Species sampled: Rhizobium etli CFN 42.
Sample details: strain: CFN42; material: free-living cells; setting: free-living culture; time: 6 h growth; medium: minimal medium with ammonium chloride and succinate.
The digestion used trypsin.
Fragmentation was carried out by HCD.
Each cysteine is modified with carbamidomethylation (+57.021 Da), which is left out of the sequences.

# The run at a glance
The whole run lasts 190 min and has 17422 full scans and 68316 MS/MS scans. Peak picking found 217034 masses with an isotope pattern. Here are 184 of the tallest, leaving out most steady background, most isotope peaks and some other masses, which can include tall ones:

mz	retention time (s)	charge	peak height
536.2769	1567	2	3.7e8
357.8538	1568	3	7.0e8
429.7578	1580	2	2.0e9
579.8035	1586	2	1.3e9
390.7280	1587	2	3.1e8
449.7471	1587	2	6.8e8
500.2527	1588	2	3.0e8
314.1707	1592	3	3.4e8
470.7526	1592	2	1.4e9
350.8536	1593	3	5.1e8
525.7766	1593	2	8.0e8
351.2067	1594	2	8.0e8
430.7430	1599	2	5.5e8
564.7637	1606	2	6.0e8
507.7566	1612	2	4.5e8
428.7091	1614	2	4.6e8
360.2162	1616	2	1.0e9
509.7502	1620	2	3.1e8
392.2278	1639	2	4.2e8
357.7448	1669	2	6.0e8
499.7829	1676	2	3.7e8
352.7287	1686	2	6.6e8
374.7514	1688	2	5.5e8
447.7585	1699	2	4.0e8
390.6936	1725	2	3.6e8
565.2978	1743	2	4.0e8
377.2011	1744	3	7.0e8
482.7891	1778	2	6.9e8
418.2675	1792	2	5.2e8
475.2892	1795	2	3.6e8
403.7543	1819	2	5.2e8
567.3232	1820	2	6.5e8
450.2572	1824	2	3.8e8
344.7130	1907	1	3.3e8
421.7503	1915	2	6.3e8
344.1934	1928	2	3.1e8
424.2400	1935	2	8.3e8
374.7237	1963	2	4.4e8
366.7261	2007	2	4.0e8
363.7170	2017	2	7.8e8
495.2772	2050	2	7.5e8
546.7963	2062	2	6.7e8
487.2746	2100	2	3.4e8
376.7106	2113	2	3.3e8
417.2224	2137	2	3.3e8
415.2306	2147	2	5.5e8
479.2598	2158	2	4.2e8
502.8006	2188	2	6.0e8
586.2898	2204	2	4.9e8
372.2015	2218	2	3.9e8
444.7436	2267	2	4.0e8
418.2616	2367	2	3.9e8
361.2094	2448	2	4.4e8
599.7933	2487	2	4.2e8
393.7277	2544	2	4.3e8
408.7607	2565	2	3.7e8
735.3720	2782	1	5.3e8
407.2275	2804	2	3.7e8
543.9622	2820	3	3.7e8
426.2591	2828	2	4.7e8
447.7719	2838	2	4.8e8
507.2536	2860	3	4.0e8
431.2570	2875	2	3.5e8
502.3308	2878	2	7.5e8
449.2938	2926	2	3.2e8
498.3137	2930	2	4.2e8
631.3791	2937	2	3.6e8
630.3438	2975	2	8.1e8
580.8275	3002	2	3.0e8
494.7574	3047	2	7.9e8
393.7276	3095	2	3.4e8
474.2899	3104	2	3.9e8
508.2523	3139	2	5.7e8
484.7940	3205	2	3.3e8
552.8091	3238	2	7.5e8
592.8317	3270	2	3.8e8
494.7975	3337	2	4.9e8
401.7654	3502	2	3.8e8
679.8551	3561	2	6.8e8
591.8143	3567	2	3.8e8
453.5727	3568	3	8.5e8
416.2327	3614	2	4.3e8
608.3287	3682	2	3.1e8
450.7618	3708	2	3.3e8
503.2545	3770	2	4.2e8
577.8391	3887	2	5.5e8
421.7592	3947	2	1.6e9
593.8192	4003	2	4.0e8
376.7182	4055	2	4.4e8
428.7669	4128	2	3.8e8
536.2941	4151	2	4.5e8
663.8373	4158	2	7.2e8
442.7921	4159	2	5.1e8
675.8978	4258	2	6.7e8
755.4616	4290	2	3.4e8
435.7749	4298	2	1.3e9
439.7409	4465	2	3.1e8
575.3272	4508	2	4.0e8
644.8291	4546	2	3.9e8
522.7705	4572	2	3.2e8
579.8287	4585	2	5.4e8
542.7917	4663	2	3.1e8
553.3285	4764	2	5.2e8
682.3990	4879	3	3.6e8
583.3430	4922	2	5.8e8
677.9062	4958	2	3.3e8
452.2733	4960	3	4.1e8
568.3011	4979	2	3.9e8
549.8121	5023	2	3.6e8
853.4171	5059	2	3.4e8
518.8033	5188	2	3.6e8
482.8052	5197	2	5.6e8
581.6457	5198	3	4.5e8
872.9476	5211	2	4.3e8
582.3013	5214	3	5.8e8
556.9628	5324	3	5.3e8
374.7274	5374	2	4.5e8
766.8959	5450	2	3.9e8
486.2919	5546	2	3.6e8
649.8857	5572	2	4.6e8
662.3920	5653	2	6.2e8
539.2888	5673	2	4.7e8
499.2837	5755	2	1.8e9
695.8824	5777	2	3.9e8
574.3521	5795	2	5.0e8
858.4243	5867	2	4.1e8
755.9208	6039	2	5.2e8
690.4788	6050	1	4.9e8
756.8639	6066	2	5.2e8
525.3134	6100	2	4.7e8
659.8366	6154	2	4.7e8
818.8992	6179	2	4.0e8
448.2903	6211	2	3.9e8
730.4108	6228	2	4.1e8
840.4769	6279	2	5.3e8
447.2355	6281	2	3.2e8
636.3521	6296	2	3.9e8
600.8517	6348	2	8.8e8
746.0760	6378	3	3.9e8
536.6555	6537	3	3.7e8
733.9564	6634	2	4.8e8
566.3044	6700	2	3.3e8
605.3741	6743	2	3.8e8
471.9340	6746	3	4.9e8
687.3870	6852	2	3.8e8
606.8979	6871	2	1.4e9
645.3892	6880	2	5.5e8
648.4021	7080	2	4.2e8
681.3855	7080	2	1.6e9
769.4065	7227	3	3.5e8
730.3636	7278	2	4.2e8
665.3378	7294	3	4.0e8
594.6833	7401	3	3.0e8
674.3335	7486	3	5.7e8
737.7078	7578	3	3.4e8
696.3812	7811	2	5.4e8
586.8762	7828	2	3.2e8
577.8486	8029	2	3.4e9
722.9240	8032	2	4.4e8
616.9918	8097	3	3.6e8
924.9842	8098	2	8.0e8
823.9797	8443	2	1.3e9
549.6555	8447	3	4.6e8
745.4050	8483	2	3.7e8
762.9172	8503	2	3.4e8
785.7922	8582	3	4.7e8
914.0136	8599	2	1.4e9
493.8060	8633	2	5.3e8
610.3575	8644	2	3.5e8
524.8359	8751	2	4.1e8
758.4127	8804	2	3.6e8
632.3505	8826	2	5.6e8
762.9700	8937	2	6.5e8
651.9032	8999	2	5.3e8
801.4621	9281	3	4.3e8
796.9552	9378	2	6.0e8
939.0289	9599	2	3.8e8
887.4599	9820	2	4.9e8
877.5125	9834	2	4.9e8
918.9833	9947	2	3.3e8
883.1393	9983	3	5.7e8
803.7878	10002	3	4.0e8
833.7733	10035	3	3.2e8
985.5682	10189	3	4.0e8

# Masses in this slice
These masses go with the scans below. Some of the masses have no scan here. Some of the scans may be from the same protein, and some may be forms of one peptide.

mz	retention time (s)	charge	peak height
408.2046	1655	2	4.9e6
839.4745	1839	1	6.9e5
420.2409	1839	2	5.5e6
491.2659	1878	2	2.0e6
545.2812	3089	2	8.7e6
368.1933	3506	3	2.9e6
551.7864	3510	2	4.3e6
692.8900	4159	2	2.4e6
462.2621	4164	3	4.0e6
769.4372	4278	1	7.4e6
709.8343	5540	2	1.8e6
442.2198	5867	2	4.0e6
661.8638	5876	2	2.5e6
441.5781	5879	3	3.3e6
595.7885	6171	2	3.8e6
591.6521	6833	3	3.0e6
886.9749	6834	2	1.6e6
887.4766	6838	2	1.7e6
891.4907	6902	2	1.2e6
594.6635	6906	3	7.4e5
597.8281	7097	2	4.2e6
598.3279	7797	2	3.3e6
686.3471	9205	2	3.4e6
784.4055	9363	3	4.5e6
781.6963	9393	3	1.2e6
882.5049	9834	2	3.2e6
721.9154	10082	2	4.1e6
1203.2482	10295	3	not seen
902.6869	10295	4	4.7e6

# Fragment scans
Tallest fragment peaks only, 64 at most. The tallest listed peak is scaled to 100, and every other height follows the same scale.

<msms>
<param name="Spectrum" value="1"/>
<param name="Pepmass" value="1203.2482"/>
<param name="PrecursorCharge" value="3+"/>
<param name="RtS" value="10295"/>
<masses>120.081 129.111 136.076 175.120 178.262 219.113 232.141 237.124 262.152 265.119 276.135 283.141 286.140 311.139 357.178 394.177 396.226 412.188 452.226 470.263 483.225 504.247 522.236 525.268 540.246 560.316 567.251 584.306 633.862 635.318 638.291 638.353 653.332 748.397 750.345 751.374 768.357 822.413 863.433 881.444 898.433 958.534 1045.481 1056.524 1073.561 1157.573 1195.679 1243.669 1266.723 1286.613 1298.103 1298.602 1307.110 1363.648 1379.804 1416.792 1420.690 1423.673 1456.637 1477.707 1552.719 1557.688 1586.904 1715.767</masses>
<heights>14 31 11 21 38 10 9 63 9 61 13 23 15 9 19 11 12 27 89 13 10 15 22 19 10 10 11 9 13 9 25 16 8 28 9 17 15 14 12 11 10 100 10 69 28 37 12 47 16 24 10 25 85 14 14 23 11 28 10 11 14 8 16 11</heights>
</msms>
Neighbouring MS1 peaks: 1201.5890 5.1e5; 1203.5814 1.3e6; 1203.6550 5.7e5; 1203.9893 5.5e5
Sequence: TYFAGIDLIPANLELMEYEHETPHAIADGYGR with an M+1 precursor - 0.99
Protein: Plasmid partitioning protein RepAa2 (repAa2, Q2K2C5)
Annotated peaks:
y4	452.226
y23^2	1307.110
y10	1056.524
a2	237.124
b2	265.119
y11	1157.573
y13	1423.673
b10-H2O	1073.561
b3	412.188
y23-NH3^2	1298.602
y6	638.291
y12	1286.613
internal-PAN	283.141
b5-H2O	522.236
y1	175.120
internal-NLE	357.178
internal-PANLE	525.268
y7	751.374
internal-PANLEL	638.353
b7	768.357
internal-GID	286.140
y14	1552.719
y24^2	1363.648
imm. F	120.081
y8	822.413
internal-FAG	276.135
internal-NLEL	470.263
internal-IPAN	396.226
b8-H2O	863.433
y15	1715.767
imm. Y	136.076
y26^2	1477.707
y5	567.251
b3-H2O	394.177
b8	881.444
internal-FA	219.113
b4	483.225
b5	540.246
y23-H2O^2	1298.103
y2	232.141
b6-H2O	635.318
y6-NH3^2	311.139
b7-H2O	750.345
b6	653.332

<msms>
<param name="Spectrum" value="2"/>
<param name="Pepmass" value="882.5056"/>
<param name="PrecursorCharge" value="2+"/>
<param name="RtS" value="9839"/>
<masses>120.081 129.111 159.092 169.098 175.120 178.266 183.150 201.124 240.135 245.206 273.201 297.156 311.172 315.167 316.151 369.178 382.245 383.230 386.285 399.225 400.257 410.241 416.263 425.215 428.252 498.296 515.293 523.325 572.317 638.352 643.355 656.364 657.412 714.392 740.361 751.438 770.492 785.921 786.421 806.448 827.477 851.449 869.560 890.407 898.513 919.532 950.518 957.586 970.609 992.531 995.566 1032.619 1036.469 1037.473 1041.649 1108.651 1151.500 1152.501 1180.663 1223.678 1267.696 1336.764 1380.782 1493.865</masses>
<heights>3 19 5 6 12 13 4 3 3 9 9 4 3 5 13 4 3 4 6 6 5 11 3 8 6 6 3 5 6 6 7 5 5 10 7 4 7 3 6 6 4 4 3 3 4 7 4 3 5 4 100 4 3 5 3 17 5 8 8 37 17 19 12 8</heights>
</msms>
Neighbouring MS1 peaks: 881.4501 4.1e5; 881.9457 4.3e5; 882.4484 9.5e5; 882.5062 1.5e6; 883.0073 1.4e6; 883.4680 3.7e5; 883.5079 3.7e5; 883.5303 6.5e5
Sequence: GTVGLIDLPAIAAGPAATR - 0.99
Protein: 3-oxo-tetronate kinase (RHE_PF00347, Q2JYU9)
Annotated peaks:
y11	995.566
y13	1223.678
y14	1336.764
y12	1108.651
y1	175.120
b5-H2O	410.241
y8	714.392
b10-H2O	919.532
y7	643.355
b5	428.252
internal-GLID	399.225
b7-H2O	638.352
internal-PA	169.098
y6	572.317
a5	400.257
b4	315.167
b6-H2O	523.325
b7	656.364
b4-H2O	297.156
b8-H2O	751.438
b11-H2O	1032.619
y9	827.477
y10	898.513
internal-TV	201.124
y5	515.293
b3-H2O	240.135

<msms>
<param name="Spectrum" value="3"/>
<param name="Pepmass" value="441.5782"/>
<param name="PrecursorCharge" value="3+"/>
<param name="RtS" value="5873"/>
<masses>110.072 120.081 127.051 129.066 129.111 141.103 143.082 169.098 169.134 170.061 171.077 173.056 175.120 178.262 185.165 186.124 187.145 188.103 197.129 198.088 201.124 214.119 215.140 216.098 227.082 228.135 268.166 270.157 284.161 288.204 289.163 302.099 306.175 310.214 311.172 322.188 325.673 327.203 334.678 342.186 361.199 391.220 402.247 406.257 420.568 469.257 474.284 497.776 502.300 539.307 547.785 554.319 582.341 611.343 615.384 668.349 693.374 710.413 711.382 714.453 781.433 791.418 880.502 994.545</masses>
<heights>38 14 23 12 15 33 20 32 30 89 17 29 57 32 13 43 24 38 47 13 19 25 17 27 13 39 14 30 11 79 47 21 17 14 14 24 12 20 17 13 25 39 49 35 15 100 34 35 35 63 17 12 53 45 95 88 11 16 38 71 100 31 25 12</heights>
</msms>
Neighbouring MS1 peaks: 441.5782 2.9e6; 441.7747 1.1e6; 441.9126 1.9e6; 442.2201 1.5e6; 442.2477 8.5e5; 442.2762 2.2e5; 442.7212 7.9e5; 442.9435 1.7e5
Sequence: NTLNVIEHLGGR - 0.99
Protein: 1-deoxy-D-xylulose 5-phosphate reductoisomerase (dxr, Q2K3K0)
Annotated peaks:
y7	781.433
y6	668.349
y5	539.307
y1	175.120
y4	402.247
y3	289.163
internal-LGG	228.135
y7^2	391.220
imm. H	110.072
a2	188.103
y9^2	497.776
y5^2	270.157
b2	216.098
y8	880.502
internal-LNV	327.203
y6^2	334.678
b3-H2O	311.172
b2-H2O	198.088
y10^2	554.319
y6-H2O^2	325.673
y9	994.545
Likely interfering peptide: APVLVDLR, charge 2, m/z 441.77; its peaks: b2 169.098, b3 268.166, y2 288.204, y4 502.300, y5 615.384, y6 714.453

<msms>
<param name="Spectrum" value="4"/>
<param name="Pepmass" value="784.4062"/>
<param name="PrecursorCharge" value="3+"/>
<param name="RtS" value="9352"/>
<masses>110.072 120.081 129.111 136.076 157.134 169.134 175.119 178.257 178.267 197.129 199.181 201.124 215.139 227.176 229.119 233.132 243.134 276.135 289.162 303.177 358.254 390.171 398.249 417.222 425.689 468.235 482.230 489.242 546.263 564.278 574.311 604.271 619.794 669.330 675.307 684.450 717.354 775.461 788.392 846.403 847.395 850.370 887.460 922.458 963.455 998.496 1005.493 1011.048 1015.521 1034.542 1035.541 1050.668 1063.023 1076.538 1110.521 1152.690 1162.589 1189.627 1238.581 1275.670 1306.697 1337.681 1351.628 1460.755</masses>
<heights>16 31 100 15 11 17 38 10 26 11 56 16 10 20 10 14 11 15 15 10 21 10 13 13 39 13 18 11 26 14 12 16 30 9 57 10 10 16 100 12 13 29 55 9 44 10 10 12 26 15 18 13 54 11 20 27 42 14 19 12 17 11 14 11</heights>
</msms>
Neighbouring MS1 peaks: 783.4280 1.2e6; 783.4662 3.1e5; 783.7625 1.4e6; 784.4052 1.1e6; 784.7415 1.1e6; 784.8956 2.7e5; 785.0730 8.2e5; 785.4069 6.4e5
Sequence: LLPVDSEHNAIFQVLEENQR - 0.99
Protein: 1-deoxy-D-xylulose 5-phosphate reductoisomerase (dxr, Q2K3K0)
Annotated peaks:
y6	788.392
y5	675.307
a2	199.181
y7	887.460
y18^2	1063.023
y9	1162.589
y1	175.119
imm. F	120.081
y4	546.263
y8	1015.521
b2	227.176
internal-PV-CO	169.134
imm. H	110.072
internal-FQ	276.135
b11	1189.627
y3	417.222
y10	1275.670
internal-PV	197.129
internal-LE	243.134
y12	1460.755
b10	1076.538
y2	303.177
internal-LE-CO	215.139
y8-NH3	998.496

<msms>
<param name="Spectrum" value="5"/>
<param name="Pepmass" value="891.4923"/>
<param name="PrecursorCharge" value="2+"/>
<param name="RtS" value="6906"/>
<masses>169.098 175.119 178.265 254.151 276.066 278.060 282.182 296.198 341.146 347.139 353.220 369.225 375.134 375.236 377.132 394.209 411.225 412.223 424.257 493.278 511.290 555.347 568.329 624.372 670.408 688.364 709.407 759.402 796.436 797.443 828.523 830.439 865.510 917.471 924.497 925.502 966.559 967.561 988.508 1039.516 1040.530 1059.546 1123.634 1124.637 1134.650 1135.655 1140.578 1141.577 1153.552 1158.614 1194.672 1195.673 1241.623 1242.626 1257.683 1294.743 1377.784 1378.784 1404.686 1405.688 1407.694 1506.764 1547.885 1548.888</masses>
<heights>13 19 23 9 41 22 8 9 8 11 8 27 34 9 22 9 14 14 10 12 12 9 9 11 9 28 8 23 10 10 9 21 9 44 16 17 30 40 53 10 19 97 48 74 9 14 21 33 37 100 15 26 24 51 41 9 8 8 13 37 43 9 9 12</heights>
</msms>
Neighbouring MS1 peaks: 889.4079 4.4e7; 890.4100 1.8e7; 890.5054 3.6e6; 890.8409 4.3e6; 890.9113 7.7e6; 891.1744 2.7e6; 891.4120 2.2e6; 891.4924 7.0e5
Sequence: ISAGPVVVAASAAPETVSR - 0.99
Protein: 3-oxo-tetronate kinase (RHE_PF00347, Q2JYU9)
Annotated peaks:
y12	1158.614
y11	1059.546
y10	988.508
y9	917.471
y13	1257.683
y12-NH3	1141.577
y6	688.364
y7	759.402
y8	830.439
y1	175.119
b7	624.372
b3-H2O	254.151
b10	865.510
internal-PVV	296.198
internal-GPVV	353.220

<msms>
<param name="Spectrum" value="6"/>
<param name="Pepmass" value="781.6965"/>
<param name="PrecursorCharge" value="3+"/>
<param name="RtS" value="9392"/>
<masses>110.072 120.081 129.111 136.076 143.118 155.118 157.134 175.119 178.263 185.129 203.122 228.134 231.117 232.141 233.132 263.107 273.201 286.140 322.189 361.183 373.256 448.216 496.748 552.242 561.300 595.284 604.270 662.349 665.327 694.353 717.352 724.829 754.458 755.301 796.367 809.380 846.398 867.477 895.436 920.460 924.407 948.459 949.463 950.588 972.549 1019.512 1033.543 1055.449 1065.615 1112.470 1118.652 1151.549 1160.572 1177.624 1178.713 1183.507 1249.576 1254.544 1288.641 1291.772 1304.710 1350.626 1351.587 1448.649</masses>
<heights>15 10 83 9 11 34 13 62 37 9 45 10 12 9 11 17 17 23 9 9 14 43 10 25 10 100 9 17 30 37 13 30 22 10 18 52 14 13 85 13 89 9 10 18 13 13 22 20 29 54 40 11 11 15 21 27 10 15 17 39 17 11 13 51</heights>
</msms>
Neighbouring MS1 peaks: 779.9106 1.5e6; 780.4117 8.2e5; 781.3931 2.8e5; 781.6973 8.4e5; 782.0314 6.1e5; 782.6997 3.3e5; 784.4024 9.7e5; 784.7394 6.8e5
Sequence: VMDDLAHLPPAAGMDDVFSADR - 0.99
Protein: 1-deoxy-D-xylulose 5-phosphate reductoisomerase (dxr, Q2K3K0)
Annotated peaks:
y5	595.284
y8	924.407
b8	895.436
y1	175.119
y10	1112.470
y7	809.380
y14	1448.649
a2	203.122
y4	448.216
y6	694.353
y14^2	724.829
y11	1183.507
y9	1055.449
b13	1288.641
y12	1254.544
imm. H	110.072
internal-LA-CO	157.134
y13	1351.587
b2	231.117
b11	1160.572
imm. F	120.081
b9^2	496.748
internal-LA	185.129
y3	361.183
internal-LAH	322.189

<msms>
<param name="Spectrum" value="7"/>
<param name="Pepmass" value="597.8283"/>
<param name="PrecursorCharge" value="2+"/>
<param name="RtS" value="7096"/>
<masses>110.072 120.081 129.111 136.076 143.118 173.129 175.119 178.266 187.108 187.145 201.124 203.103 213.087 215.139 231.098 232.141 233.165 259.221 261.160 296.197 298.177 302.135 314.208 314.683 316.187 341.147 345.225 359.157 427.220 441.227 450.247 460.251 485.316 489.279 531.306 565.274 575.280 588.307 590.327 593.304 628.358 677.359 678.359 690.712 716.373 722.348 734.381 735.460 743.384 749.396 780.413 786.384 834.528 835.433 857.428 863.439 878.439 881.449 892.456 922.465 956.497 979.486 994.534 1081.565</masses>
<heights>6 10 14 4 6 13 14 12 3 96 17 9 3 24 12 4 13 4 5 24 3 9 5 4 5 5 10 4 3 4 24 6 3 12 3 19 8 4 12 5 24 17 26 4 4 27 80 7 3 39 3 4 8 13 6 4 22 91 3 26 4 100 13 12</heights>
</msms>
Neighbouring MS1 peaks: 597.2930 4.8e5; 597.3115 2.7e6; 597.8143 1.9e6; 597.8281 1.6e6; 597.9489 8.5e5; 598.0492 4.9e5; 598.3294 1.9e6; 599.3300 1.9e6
Sequence: LSIFGSTGSIGR - 0.99
Protein: 1-deoxy-D-xylulose 5-phosphate reductoisomerase (dxr, Q2K3K0)
Annotated peaks:
y9	881.449
y8	734.381
b3-H2O	296.197
b2	201.124
y7	677.359
y1	175.119
y10	994.534
a2	173.129
y11	1081.565
y5	489.279
y6	590.327
y3	345.225
imm. F	120.081
b3	314.208
y9-H2O	863.439
y8-H2O	716.373
y2	232.141
y9^2	441.227
Likely interfering peptide: TITEALDGFAR, charge 2, m/z 597.31; its peaks: b2 215.139, b3 316.187, y4 450.247, y5 565.274, y6 678.359, y7 749.396, y8 878.439, y9 979.486

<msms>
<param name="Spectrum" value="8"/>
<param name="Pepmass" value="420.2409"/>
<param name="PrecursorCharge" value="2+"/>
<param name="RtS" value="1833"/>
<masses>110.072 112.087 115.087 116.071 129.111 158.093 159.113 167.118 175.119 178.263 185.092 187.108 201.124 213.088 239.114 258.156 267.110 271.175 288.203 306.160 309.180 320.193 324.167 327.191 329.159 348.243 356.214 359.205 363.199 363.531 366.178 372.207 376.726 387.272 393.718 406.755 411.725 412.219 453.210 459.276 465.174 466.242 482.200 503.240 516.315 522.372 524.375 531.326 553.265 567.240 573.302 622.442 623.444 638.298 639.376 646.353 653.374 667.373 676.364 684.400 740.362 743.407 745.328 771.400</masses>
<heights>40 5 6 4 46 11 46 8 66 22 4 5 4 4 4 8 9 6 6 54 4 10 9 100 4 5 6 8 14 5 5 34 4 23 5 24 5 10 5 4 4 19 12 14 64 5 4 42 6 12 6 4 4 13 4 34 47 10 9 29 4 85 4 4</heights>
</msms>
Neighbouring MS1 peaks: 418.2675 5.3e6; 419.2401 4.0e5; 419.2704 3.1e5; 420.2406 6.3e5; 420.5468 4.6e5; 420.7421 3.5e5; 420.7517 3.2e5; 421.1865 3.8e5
Sequence: SVHEVIR - 0.99
Protein: Plasmid partitioning protein RepAa2 (repAa2, Q2K2C5)
Annotated peaks:
y5^2	327.191
y1	175.119
y4	516.315
b3-H2O	306.160
y5	653.374
a2	159.113
imm. H	110.072
y3	387.272
y1-NH3	158.093
b3	324.167
internal-HE	267.110
y2-NH3	271.175
y2	288.203
imm. R-NH3	112.087
b2	187.108
parent-NH3^2	411.725
b4	453.210
internal-VHE	366.178
y6^2	376.726
internal-HE-CO	239.114

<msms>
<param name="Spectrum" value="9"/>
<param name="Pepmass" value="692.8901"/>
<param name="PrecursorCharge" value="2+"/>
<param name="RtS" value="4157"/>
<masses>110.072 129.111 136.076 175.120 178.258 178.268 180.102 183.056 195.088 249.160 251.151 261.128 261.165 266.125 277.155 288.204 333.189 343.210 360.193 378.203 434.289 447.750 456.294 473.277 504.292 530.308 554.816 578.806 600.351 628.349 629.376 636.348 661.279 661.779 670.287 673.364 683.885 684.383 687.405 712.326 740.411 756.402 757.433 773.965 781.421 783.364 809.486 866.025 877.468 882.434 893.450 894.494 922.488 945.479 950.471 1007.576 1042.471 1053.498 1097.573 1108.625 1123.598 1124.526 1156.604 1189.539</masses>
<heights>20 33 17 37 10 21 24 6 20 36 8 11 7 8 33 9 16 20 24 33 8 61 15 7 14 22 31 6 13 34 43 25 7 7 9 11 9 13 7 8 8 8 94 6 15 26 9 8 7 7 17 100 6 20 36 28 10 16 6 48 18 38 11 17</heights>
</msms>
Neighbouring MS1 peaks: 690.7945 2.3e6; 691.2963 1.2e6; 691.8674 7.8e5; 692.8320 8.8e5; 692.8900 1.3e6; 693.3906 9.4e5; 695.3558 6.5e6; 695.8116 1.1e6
Sequence: IYTLHQVNQIR - 0.99
Protein: Plasmid partitioning protein RepAa2 (repAa2, Q2K2C5)
Annotated peaks:
y7	894.494
y6	757.433
y7^2	447.750
y9	1108.625
y5	629.376
y1	175.120
a2	249.160
b5	628.349
b3	378.203
b2	277.155
y9^2	554.816
y8	1007.576
y10^2	636.348
b3-H2O	360.193
y4	530.308
imm. H	110.072
imm. Y	136.076
y8^2	504.292
parent-NH3^2	684.383
a5	600.351
y2	288.204
parent-H2O^2	683.885
y6-NH3	740.411
internal-HQ	266.125
b6	756.402
internal-LH	251.151
y7-NH3	877.468
b4-H2O	473.277
b9	1097.573
Likely interfering peptide: IM[+15.9949]AGNVATYDGTR, charge 2, m/z 692.83; its peaks: b2 261.128, y3 333.189, y6 712.326, y7 783.364, y8 882.434, y10 1053.498

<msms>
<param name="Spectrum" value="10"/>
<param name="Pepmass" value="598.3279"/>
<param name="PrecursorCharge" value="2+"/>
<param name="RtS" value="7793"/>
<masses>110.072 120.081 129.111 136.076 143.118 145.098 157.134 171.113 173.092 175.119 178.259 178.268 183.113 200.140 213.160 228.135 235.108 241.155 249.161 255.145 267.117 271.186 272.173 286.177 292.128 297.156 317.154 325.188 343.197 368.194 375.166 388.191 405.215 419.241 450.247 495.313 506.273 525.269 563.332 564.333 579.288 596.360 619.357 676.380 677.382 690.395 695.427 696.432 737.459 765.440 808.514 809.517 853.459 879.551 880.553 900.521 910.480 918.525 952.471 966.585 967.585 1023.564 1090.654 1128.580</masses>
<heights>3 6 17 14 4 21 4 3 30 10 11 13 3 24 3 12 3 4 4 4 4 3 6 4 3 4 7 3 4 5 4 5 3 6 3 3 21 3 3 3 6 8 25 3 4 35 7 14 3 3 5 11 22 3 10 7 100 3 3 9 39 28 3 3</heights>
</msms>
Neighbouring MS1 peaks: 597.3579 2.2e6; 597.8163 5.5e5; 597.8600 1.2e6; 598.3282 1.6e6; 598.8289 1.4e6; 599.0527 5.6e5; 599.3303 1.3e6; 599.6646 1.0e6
Sequence: TAIGYALSFPR - 0.99
Protein: 1-deoxy-D-xylulose 5-phosphate reductoisomerase (dxr, Q2K3K0)
Annotated peaks:
y8	910.480
b2	173.092
y9	1023.564
y5	619.357
y7	853.459
a2	145.098
y4	506.273
imm. Y	136.076
y1	175.119
imm. F	120.081
y2	272.173
y3	419.241
y2-NH3	255.145
internal-IG-CO	143.118
b3	286.177
b4	343.197
internal-GYA	292.128
internal-IG	171.113
internal-AIGY	405.215
b4-H2O	325.188
internal-YA	235.108

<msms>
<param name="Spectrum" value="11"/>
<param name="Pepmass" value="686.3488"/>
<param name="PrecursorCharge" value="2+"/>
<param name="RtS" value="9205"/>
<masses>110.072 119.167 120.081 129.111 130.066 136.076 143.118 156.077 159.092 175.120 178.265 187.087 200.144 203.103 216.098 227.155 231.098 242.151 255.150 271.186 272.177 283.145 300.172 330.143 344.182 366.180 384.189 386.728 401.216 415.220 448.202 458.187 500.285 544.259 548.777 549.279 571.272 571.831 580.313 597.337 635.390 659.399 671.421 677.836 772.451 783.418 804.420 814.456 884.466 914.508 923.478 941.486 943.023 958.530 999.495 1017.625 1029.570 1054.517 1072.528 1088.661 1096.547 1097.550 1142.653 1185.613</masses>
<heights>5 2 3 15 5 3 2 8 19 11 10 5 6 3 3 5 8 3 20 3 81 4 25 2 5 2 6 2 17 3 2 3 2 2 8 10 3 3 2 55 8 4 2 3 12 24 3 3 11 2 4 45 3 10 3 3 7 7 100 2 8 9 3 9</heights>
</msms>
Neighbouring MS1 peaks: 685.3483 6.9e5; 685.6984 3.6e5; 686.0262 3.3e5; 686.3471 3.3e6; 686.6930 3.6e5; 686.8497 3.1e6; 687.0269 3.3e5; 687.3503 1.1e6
Sequence: WIMGTWPVPER - 0.99
Protein: FAD assembly factor SdhE (RHE_CH02094, Q2K8F8)
Annotated peaks:
y9	1072.528
a2	272.177
y5	597.337
y8	941.486
b2	300.172
y6	783.418
imm. W	159.092
y3	401.216
y7	884.466
y1	175.120
y10	1185.613
y9-H2O	1054.517
y3-NH3	384.189
y8-H2O	923.478
parent-NH3^2	677.836
b5-H2O	571.272
y4	500.285
y5-NH3	580.313

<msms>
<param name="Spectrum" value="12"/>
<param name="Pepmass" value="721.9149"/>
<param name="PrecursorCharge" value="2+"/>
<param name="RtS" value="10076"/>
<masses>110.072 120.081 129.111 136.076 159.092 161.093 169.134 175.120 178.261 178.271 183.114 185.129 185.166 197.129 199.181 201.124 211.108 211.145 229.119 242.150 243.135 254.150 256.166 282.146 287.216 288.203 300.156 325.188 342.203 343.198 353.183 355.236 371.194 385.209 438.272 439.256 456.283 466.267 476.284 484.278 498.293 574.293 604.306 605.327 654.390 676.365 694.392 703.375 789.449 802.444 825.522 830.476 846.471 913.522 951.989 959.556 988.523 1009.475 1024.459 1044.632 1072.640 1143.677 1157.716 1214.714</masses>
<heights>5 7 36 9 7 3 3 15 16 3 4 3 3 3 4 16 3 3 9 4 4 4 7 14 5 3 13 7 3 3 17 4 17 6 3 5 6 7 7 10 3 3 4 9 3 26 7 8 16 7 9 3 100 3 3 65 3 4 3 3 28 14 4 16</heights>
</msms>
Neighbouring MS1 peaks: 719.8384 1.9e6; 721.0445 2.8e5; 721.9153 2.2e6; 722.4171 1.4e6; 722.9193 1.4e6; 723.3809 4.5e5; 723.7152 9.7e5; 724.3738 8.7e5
Sequence: EVAALLGIAESTLR - 0.99
Protein: Plasmid partitioning protein RepAa2 (repAa2, Q2K2C5)
Annotated peaks:
y8	846.471
y9	959.556
y10	1072.640
y6	676.365
b4-H2O	353.183
b4	371.194
y12	1214.714
a2	201.124
y7	789.449
y1	175.120
y11	1143.677
b3-H2O	282.146
b3	300.156
b5	484.278
b2	229.119
y5	605.327
y4	476.284
b5-H2O	466.267
internal-AAL	256.166
a5	456.283
internal-VAA	242.150
internal-VAAL	355.236
a4	343.198
b2-H2O	211.108
y2	288.203
internal-AL	185.129
b7	654.390

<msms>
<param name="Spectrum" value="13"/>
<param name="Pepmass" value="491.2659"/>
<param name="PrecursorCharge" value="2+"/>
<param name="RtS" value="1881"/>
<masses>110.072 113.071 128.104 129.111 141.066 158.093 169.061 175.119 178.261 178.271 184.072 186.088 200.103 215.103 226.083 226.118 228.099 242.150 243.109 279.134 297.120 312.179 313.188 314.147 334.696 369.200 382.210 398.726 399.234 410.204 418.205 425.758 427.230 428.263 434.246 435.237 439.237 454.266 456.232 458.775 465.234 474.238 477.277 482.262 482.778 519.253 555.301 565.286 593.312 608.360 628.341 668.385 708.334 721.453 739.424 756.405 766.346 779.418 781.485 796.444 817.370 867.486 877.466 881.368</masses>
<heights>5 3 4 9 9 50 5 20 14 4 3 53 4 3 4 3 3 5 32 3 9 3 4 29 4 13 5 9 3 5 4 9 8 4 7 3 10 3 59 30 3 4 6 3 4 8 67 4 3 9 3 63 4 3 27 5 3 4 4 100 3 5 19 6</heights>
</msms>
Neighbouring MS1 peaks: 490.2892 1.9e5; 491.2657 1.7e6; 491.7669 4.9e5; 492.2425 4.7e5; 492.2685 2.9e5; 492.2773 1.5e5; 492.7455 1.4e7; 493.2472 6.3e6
Sequence: NAGALVSGHR - 0.99
Protein: Probable efflux transporter, permease protein (RHE_CH00792, Q2KC33)
Annotated peaks:
y8	796.444
y5	555.301
y6	668.385
y4	456.232
b2	186.088
a2	158.093
b3	243.109
b4	314.147
y7	739.424
y1	175.119
y3	369.200
y8^2	398.726
b4-NH3	297.120
b5	427.230
y9^2	434.246
imm. H	110.072
internal-GAL	242.150
b5-NH3	410.204
y9	867.486
b2-NH3	169.061
b3-NH3	226.083
internal-AGA	200.103
internal-AGAL	313.188
y6^2	334.696
y8-NH3	779.418
parent-H2O^2	482.262
a5	399.234
y2	312.179

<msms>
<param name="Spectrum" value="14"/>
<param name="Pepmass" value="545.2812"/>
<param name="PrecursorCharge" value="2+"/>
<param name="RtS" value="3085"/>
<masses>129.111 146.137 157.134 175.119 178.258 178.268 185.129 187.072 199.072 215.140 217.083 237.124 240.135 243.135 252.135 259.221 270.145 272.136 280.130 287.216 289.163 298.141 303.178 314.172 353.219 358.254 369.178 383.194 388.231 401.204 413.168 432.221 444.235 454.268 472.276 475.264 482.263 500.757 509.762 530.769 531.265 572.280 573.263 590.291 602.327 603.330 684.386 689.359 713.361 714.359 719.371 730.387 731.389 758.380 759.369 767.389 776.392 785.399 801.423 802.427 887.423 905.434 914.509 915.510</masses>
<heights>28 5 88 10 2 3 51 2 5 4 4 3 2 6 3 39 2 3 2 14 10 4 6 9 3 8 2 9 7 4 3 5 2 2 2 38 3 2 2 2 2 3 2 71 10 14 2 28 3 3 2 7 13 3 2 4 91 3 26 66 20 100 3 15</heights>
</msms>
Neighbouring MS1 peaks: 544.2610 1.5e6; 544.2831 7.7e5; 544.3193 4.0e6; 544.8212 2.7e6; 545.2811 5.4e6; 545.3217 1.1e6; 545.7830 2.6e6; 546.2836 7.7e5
Sequence: ALESVDSVNR - 0.99
Protein: Plasmid partitioning protein RepAa2 (repAa2, Q2K2C5)
Annotated peaks:
y8	905.434
y7	776.392
a2	157.134
y5	590.291
b2	185.129
y4	475.264
y6	689.359
y8-H2O	887.423
y1	175.119
y2	289.163
b4-H2O	383.194
b3	314.172
y3	388.231
internal-LE	243.135
internal-ES-H2O	199.072
b4	401.204
internal-LE-CO	215.140
internal-ES	217.083
y7-H2O	758.380
y2-NH3	272.136
y5-H2O	572.280
b5-H2O	482.263
y5-NH3	573.263
y7-NH3	759.369
y9^2	509.762
y9-H2O^2	500.757

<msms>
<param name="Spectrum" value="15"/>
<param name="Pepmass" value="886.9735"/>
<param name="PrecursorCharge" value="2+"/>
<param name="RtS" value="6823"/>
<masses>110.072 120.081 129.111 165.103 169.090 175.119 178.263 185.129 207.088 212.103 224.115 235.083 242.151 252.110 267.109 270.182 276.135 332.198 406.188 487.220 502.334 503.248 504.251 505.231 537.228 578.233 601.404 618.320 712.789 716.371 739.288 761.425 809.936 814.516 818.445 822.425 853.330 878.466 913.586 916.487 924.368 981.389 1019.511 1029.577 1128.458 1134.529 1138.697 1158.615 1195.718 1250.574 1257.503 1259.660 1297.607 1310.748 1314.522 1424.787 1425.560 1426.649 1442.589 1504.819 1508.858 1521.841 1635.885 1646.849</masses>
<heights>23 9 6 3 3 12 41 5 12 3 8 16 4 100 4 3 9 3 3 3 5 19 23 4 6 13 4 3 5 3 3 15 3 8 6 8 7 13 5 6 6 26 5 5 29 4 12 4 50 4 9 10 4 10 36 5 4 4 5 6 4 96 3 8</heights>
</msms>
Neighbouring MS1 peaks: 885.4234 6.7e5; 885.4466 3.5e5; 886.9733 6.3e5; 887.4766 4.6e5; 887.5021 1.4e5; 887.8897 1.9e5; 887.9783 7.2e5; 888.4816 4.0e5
Sequence: HNPNDGPQVNVVTLLR - 0.99
Protein: Plasmid partitioning protein RepAa2 (repAa2, Q2K2C5)
Annotated peaks:
b2	252.110
y14	1521.841
y11	1195.718
imm. H	110.072
b2-NH3	235.083
y14^2	761.425
b5	578.233
parent-NH3^2	878.466
y10	1138.697
y1	175.119
y12	1310.748
y7	814.516
a2	224.115
y15^2	818.445
y14-NH3	1504.819
y8	913.586
y4	502.334
y13	1424.787
y5	601.404
y15	1635.885
y15-NH3^2	809.936
internal-NP	212.103
Likely interfering peptide: IAFQGEFGANSDMACR, charge 2, m/z 887.39; its peaks: b2 185.129, b3 332.198, y3 406.188, y4 537.228, y6 739.288, y7 853.330, y8 924.368, y9 981.389, y10 1128.458, y11 1257.503, y12 1314.522, y13 1442.589

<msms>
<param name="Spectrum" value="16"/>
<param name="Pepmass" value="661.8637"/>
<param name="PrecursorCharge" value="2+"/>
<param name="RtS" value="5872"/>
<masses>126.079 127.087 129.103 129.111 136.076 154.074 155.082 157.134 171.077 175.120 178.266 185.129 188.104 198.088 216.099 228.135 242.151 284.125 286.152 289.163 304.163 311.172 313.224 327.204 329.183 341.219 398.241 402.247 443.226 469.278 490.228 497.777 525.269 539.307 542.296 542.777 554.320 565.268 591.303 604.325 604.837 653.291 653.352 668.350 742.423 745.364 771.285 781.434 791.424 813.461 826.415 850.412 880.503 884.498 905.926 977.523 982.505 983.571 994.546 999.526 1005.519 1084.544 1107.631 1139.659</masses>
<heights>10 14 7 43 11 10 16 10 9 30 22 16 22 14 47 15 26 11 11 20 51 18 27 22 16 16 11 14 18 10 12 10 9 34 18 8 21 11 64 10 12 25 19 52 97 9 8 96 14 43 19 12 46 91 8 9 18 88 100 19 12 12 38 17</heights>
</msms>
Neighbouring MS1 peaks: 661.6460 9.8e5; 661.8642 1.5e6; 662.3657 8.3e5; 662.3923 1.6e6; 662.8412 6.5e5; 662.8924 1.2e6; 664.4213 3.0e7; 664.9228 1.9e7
The same neutral mass as scan 3, in a different charge state and at about the same time. The peaks in common include that scan's y4, y5, y6, y7, y8, y9, y9^2 and y10^2.
Sequence: NTLNVIEHLGGR - 0.99
Protein: 1-deoxy-D-xylulose 5-phosphate reductoisomerase (dxr, Q2K3K0)
Annotated peaks:
y9	994.546
y7	781.434
y6	668.350
b2	216.099
y8	880.503
y10	1107.631
y5	539.307
y1	175.120
internal-LNV	327.204
a2	188.104
y10^2	554.320
y3	289.163
parent-NH3^2	653.352
b4	443.226
b5	542.296
b3-H2O	311.172
b3	329.183
internal-LN	228.135
b2-H2O	198.088
y4	402.247
y11^2	604.837
y9^2	497.777
y9-NH3	977.523
b5-NH3	525.269

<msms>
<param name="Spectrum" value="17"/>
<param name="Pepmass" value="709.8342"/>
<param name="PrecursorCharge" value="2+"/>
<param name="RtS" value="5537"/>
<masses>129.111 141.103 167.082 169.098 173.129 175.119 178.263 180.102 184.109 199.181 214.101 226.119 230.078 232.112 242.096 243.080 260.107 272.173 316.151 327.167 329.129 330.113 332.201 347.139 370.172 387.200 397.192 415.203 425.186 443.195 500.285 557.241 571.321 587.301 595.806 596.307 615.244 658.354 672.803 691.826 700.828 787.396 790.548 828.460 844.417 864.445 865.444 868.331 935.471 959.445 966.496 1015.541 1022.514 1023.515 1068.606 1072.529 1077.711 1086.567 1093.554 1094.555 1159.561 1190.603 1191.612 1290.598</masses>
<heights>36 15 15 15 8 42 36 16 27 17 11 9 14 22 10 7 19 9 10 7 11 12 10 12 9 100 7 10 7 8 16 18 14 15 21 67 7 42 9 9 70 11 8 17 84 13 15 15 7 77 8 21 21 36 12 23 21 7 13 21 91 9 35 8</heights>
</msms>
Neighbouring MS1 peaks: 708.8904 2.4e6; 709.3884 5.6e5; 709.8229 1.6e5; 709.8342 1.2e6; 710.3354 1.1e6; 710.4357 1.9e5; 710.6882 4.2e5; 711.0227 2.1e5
Sequence: QMSLDGESAIPDR - 0.99
Protein: Plasmid partitioning protein RepAa2 (repAa2, Q2K2C5)
Annotated peaks:
y3	387.200
y11	1159.561
y8	844.417
y9	959.445
parent-H2O^2	700.828
y1	175.119
y6	658.354
y10	1072.529
a2	232.112
b2	260.107
b5-H2O	557.241
y4	500.285
y5	571.321
b3	347.139
b3-NH3	330.113
b3-H2O	329.129
y7	787.396
b2-H2O	242.096
internal-SLD	316.151
y3-NH3	370.172
b4-NH3	443.195
y12	1290.598
b6-NH3	615.244
b2-NH3	243.080

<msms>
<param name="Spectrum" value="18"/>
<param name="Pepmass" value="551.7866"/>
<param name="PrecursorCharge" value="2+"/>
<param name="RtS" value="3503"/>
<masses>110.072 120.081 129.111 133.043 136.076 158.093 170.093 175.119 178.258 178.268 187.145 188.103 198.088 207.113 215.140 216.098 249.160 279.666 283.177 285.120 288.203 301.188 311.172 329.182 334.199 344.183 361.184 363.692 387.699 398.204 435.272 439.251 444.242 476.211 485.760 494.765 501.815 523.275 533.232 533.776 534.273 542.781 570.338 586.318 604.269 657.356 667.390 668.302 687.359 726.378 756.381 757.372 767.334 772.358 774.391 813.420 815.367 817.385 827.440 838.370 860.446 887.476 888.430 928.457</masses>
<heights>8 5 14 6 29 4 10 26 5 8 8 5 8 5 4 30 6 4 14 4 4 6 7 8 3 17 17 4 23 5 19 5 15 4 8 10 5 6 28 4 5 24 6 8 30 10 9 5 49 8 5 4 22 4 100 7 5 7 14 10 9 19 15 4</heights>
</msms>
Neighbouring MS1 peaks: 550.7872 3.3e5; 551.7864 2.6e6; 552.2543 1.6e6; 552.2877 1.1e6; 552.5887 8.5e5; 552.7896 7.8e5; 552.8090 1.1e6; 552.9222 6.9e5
Sequence: GGTLSHDFIR - 0.99
Protein: Plasmid partitioning protein RepAa2 (repAa2, Q2K2C5)
Annotated peaks:
y6	774.391
y5	687.359
b3	216.098
y1	175.119
parent-H2O^2	542.781
y6^2	387.699
y3	435.272
y7	887.476
y5^2	344.183
y7^2	444.242
y8^2	494.765
internal-TL-CO	187.145
imm. H	110.072
b4	329.182
b3-H2O	198.088
y8-H2O^2	485.760
b4-H2O	311.172
a4	301.188
y9^2	523.275
imm. F	120.081
b7	668.302
b8	815.367
a3	188.103
y6-H2O	756.381
b5-H2O	398.204
internal-TL	215.140
y1-NH3	158.093
b9	928.457
y2	288.203

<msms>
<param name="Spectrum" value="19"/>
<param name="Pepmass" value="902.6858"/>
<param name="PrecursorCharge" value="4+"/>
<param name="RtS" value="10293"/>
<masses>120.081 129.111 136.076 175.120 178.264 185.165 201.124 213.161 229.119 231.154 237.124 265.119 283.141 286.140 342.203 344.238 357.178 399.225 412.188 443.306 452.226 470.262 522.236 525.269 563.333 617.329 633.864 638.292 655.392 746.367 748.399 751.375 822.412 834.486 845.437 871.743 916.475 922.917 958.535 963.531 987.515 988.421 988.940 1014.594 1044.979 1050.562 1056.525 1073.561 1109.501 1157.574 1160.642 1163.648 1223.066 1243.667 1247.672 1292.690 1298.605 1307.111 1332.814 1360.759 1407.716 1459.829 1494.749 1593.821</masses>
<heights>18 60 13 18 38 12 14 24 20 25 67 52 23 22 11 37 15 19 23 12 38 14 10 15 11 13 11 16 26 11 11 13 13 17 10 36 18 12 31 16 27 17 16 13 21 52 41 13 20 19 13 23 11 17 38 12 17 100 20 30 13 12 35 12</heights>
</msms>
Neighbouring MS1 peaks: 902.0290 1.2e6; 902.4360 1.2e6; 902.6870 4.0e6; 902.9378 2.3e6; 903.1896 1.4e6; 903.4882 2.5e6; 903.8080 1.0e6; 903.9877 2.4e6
Sequence: TYFAGIDLIPANLELMEYEHETPHAIADGYGR with an M+1 precursor - 0.90
Protein: Plasmid partitioning protein RepAa2 (repAa2, Q2K2C5)
Annotated peaks:
y23^2	1307.111
a2	237.124
b2	265.119
y10	1056.525
y4	452.226
y23^3	871.743
b3	412.188
internal-PAN	283.141
internal-GID	286.140
y18^2	1044.979
y19^2	1109.501
internal-ID	229.119
y11	1157.574
internal-GIDL	399.225
y1	175.120
imm. F	120.081
y23-NH3^2	1298.605
y6	638.292
internal-NLE	357.178
internal-PANLE	525.269
internal-NLEL	470.262
internal-ID-CO	201.124
y8	822.412
imm. Y	136.076
y7	751.375
b10-H2O	1073.561
y16^2	922.917
internal-IDL	342.203
y21^2	1223.066
b5-H2O	522.236

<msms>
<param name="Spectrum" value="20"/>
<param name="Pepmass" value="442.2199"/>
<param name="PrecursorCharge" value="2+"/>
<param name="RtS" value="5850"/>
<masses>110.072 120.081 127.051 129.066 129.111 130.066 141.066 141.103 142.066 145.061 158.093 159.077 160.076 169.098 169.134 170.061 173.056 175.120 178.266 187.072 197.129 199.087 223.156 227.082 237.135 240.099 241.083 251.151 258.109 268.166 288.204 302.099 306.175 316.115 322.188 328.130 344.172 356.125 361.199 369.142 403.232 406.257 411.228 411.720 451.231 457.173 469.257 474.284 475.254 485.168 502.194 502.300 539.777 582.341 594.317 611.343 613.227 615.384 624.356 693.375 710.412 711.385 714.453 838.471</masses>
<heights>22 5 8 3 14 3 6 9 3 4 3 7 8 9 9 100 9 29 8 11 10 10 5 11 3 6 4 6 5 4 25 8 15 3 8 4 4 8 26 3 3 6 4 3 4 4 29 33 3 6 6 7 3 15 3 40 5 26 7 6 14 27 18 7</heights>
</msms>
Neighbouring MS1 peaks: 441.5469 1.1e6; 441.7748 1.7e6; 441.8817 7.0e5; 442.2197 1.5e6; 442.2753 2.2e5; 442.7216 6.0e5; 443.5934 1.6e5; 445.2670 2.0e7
Sequence: GDEIFFR - 0.98
Protein: Plasmid partitioning protein RepAa2 (repAa2, Q2K2C5)
Annotated peaks:
y1	175.120
y3	469.257
y5	711.385
y4	582.341
b2	173.056
y2	322.188
b3	302.099
y5-H2O	693.375
imm. F	120.081
a2	145.061
y1-NH3	158.093
Likely interfering peptide: APVLVDLR, charge 2, m/z 441.77; its peaks: b2 169.098, b3 268.166, y2 288.204, y3 403.232, y4 502.300, y5 615.384, y6 714.453

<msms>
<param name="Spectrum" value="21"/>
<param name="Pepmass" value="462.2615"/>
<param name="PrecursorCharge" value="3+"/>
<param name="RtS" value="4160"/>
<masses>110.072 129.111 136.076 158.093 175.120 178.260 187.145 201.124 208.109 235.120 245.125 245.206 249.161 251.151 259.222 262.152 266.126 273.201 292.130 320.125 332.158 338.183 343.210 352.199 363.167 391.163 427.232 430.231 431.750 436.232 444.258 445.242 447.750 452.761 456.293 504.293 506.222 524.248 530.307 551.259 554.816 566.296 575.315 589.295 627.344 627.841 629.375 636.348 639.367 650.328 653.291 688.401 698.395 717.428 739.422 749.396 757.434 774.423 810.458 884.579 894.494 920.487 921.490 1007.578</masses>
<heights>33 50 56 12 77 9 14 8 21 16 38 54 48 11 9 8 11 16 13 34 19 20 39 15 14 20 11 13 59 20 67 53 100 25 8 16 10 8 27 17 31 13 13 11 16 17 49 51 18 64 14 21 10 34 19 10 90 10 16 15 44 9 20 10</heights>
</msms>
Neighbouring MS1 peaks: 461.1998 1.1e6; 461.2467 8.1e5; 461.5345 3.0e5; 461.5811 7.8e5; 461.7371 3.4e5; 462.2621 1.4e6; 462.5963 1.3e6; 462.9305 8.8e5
The same neutral mass as scan 9, at another charge and at about the same time. The peaks in common include that scan's y5, y6, y7, y7^2, y8, y8^2, y9^2 and y10^2.
Sequence: IYTLHQVNQIR - 0.99
Protein: Plasmid partitioning protein RepAa2 (repAa2, Q2K2C5)
Annotated peaks:
y7^2	447.750
y6	757.434
y1	175.120
imm. Y	136.076
y10^2	636.348
y5	629.375
a2	249.161
y7	894.494
imm. H	110.072
y9^2	554.816
y4	530.307
y10-NH3^2	627.841
y10-H2O^2	627.344
y8^2	504.293
internal-TLH	352.199
y1-NH3	158.093
y8	1007.578

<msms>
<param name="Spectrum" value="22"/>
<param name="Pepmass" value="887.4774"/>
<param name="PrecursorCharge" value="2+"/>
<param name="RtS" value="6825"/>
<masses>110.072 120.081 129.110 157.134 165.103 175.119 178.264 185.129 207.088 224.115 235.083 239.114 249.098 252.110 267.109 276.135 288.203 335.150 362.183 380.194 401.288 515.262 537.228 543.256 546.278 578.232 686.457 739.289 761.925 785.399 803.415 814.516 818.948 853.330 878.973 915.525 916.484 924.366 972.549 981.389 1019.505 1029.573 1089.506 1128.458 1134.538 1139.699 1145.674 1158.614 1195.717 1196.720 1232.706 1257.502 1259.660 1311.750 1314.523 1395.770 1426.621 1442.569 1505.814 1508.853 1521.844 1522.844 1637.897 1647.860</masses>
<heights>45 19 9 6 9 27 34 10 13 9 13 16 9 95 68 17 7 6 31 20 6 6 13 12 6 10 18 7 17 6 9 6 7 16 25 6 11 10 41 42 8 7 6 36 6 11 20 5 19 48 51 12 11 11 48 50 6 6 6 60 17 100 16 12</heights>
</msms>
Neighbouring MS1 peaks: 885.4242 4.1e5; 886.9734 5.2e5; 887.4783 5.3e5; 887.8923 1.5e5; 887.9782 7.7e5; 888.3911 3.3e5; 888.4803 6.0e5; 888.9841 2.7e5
Sequence: HNPNDGPQVNVVTLLR with an M+1 precursor - 0.90
Protein: Plasmid partitioning protein RepAa2 (repAa2, Q2K2C5)
Annotated peaks:
y14 M+1	1522.844
b2	252.110
y11 M+1	1196.720
imm. H	110.072
y1	175.119
y11	1195.717
y14	1521.844
b2-NH3	235.083
b5	578.232
a2	224.115
y2	288.203
y3	401.288
y7	814.516

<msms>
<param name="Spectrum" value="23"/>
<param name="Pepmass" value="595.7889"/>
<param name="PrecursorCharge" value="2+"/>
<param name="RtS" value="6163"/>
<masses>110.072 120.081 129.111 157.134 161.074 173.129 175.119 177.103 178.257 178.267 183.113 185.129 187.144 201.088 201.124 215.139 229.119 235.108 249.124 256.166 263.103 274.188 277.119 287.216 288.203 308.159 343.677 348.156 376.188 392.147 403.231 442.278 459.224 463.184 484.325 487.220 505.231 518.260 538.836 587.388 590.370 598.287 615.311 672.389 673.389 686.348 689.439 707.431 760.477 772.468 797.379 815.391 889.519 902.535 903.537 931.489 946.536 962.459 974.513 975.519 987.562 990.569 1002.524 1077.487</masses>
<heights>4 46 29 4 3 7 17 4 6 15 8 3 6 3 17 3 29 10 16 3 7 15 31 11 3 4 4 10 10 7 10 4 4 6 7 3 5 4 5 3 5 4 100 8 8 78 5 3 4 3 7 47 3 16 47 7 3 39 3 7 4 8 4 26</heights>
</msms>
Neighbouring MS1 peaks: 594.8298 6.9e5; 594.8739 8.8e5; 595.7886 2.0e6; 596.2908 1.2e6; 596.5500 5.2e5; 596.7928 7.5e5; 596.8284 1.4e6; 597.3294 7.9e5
Sequence: LDFEAPDEVR - 0.99
Protein: 1-deoxy-D-xylulose 5-phosphate reductoisomerase (dxr, Q2K3K0)
Annotated peaks:
y5	615.311
y6	686.348
y7	815.391
imm. F	120.081
y8	962.459
internal-FE	277.119
b2	229.119
y9	1077.487
a2	201.124
y1	175.119
internal-FE-CO	249.124
y2	274.188
b3	376.188
y3	403.231
internal-FEA	348.156
internal-DF-CO	235.108
internal-DFE	392.147
internal-DF	263.103
y7-H2O	797.379
internal-DFEA	463.184
b4	505.231
y4	518.260
y5-NH3	598.287
y5^2	308.159
y6^2	343.677
b4-H2O	487.220
internal-EA	201.088

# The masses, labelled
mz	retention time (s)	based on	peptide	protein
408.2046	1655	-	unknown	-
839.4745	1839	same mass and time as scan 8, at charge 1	SVHEVIR	repAa2
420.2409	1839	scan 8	SVHEVIR	repAa2
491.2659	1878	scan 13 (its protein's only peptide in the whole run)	NAGALVSGHR	Probable efflux transporter, permease protein (Q2KC33) (rests on one peptide)
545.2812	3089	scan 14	ALESVDSVNR	repAa2
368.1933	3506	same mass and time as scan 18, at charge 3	GGTLSHDFIR	repAa2
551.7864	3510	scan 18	GGTLSHDFIR	repAa2
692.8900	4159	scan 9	IYTLHQVNQIR	repAa2
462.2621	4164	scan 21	IYTLHQVNQIR	repAa2
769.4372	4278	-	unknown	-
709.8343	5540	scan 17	QMSLDGESAIPDR	repAa2
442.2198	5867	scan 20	GDEIFFR	repAa2
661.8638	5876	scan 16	NTLNVIEHLGGR	dxr
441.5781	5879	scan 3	NTLNVIEHLGGR	dxr
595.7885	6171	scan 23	LDFEAPDEVR	dxr
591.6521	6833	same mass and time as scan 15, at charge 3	HNPNDGPQVNVVTLLR	repAa2
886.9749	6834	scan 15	HNPNDGPQVNVVTLLR	repAa2
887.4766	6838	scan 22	HNPNDGPQVNVVTLLR with an M+1 precursor	repAa2
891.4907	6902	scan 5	ISAGPVVVAASAAPETVSR	3-oxo-tetronate kinase (Q2JYU9)
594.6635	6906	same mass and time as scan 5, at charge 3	ISAGPVVVAASAAPETVSR	3-oxo-tetronate kinase (Q2JYU9)
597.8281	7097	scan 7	LSIFGSTGSIGR	dxr
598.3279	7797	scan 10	TAIGYALSFPR	dxr
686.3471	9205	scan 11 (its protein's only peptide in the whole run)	WIMGTWPVPER	FAD assembly factor SdhE (Q2K8F8) (rests on one peptide)
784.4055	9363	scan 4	LLPVDSEHNAIFQVLEENQR	dxr
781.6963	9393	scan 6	VMDDLAHLPPAAGMDDVFSADR	dxr
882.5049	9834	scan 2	GTVGLIDLPAIAAGPAATR	3-oxo-tetronate kinase (Q2JYU9)
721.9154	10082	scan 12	EVAALLGIAESTLR	repAa2
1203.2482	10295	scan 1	TYFAGIDLIPANLELMEYEHETPHAIADGYGR with an M+1 precursor	repAa2
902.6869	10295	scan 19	TYFAGIDLIPANLELMEYEHETPHAIADGYGR with an M+1 precursor	repAa2

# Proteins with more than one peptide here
- Scans 1, 8, 9, 12, 14, 15, 17, 18, 19, 20, 21 and 22: 9 peptides of Plasmid partitioning protein RepAa2 (repAa2, Q2K2C5). These scans cover residues 52-78, 85-95, 192-198, 200-238, 308-317, 323-338 and 381-390 of its 402 residues.
- Scans 2 and 5: 2 peptides of 3-oxo-tetronate kinase (RHE_PF00347, Q2JYU9). These scans cover residues 166-184 and 309-327 of its 426 residues.
- Scans 3, 4, 6, 7, 10, 16 and 23: 6 peptides of 1-deoxy-D-xylulose 5-phosphate reductoisomerase (dxr, Q2K3K0). These scans cover residues 11-34, 152-171, 274-284, 301-310 and 359-380 of its 396 residues.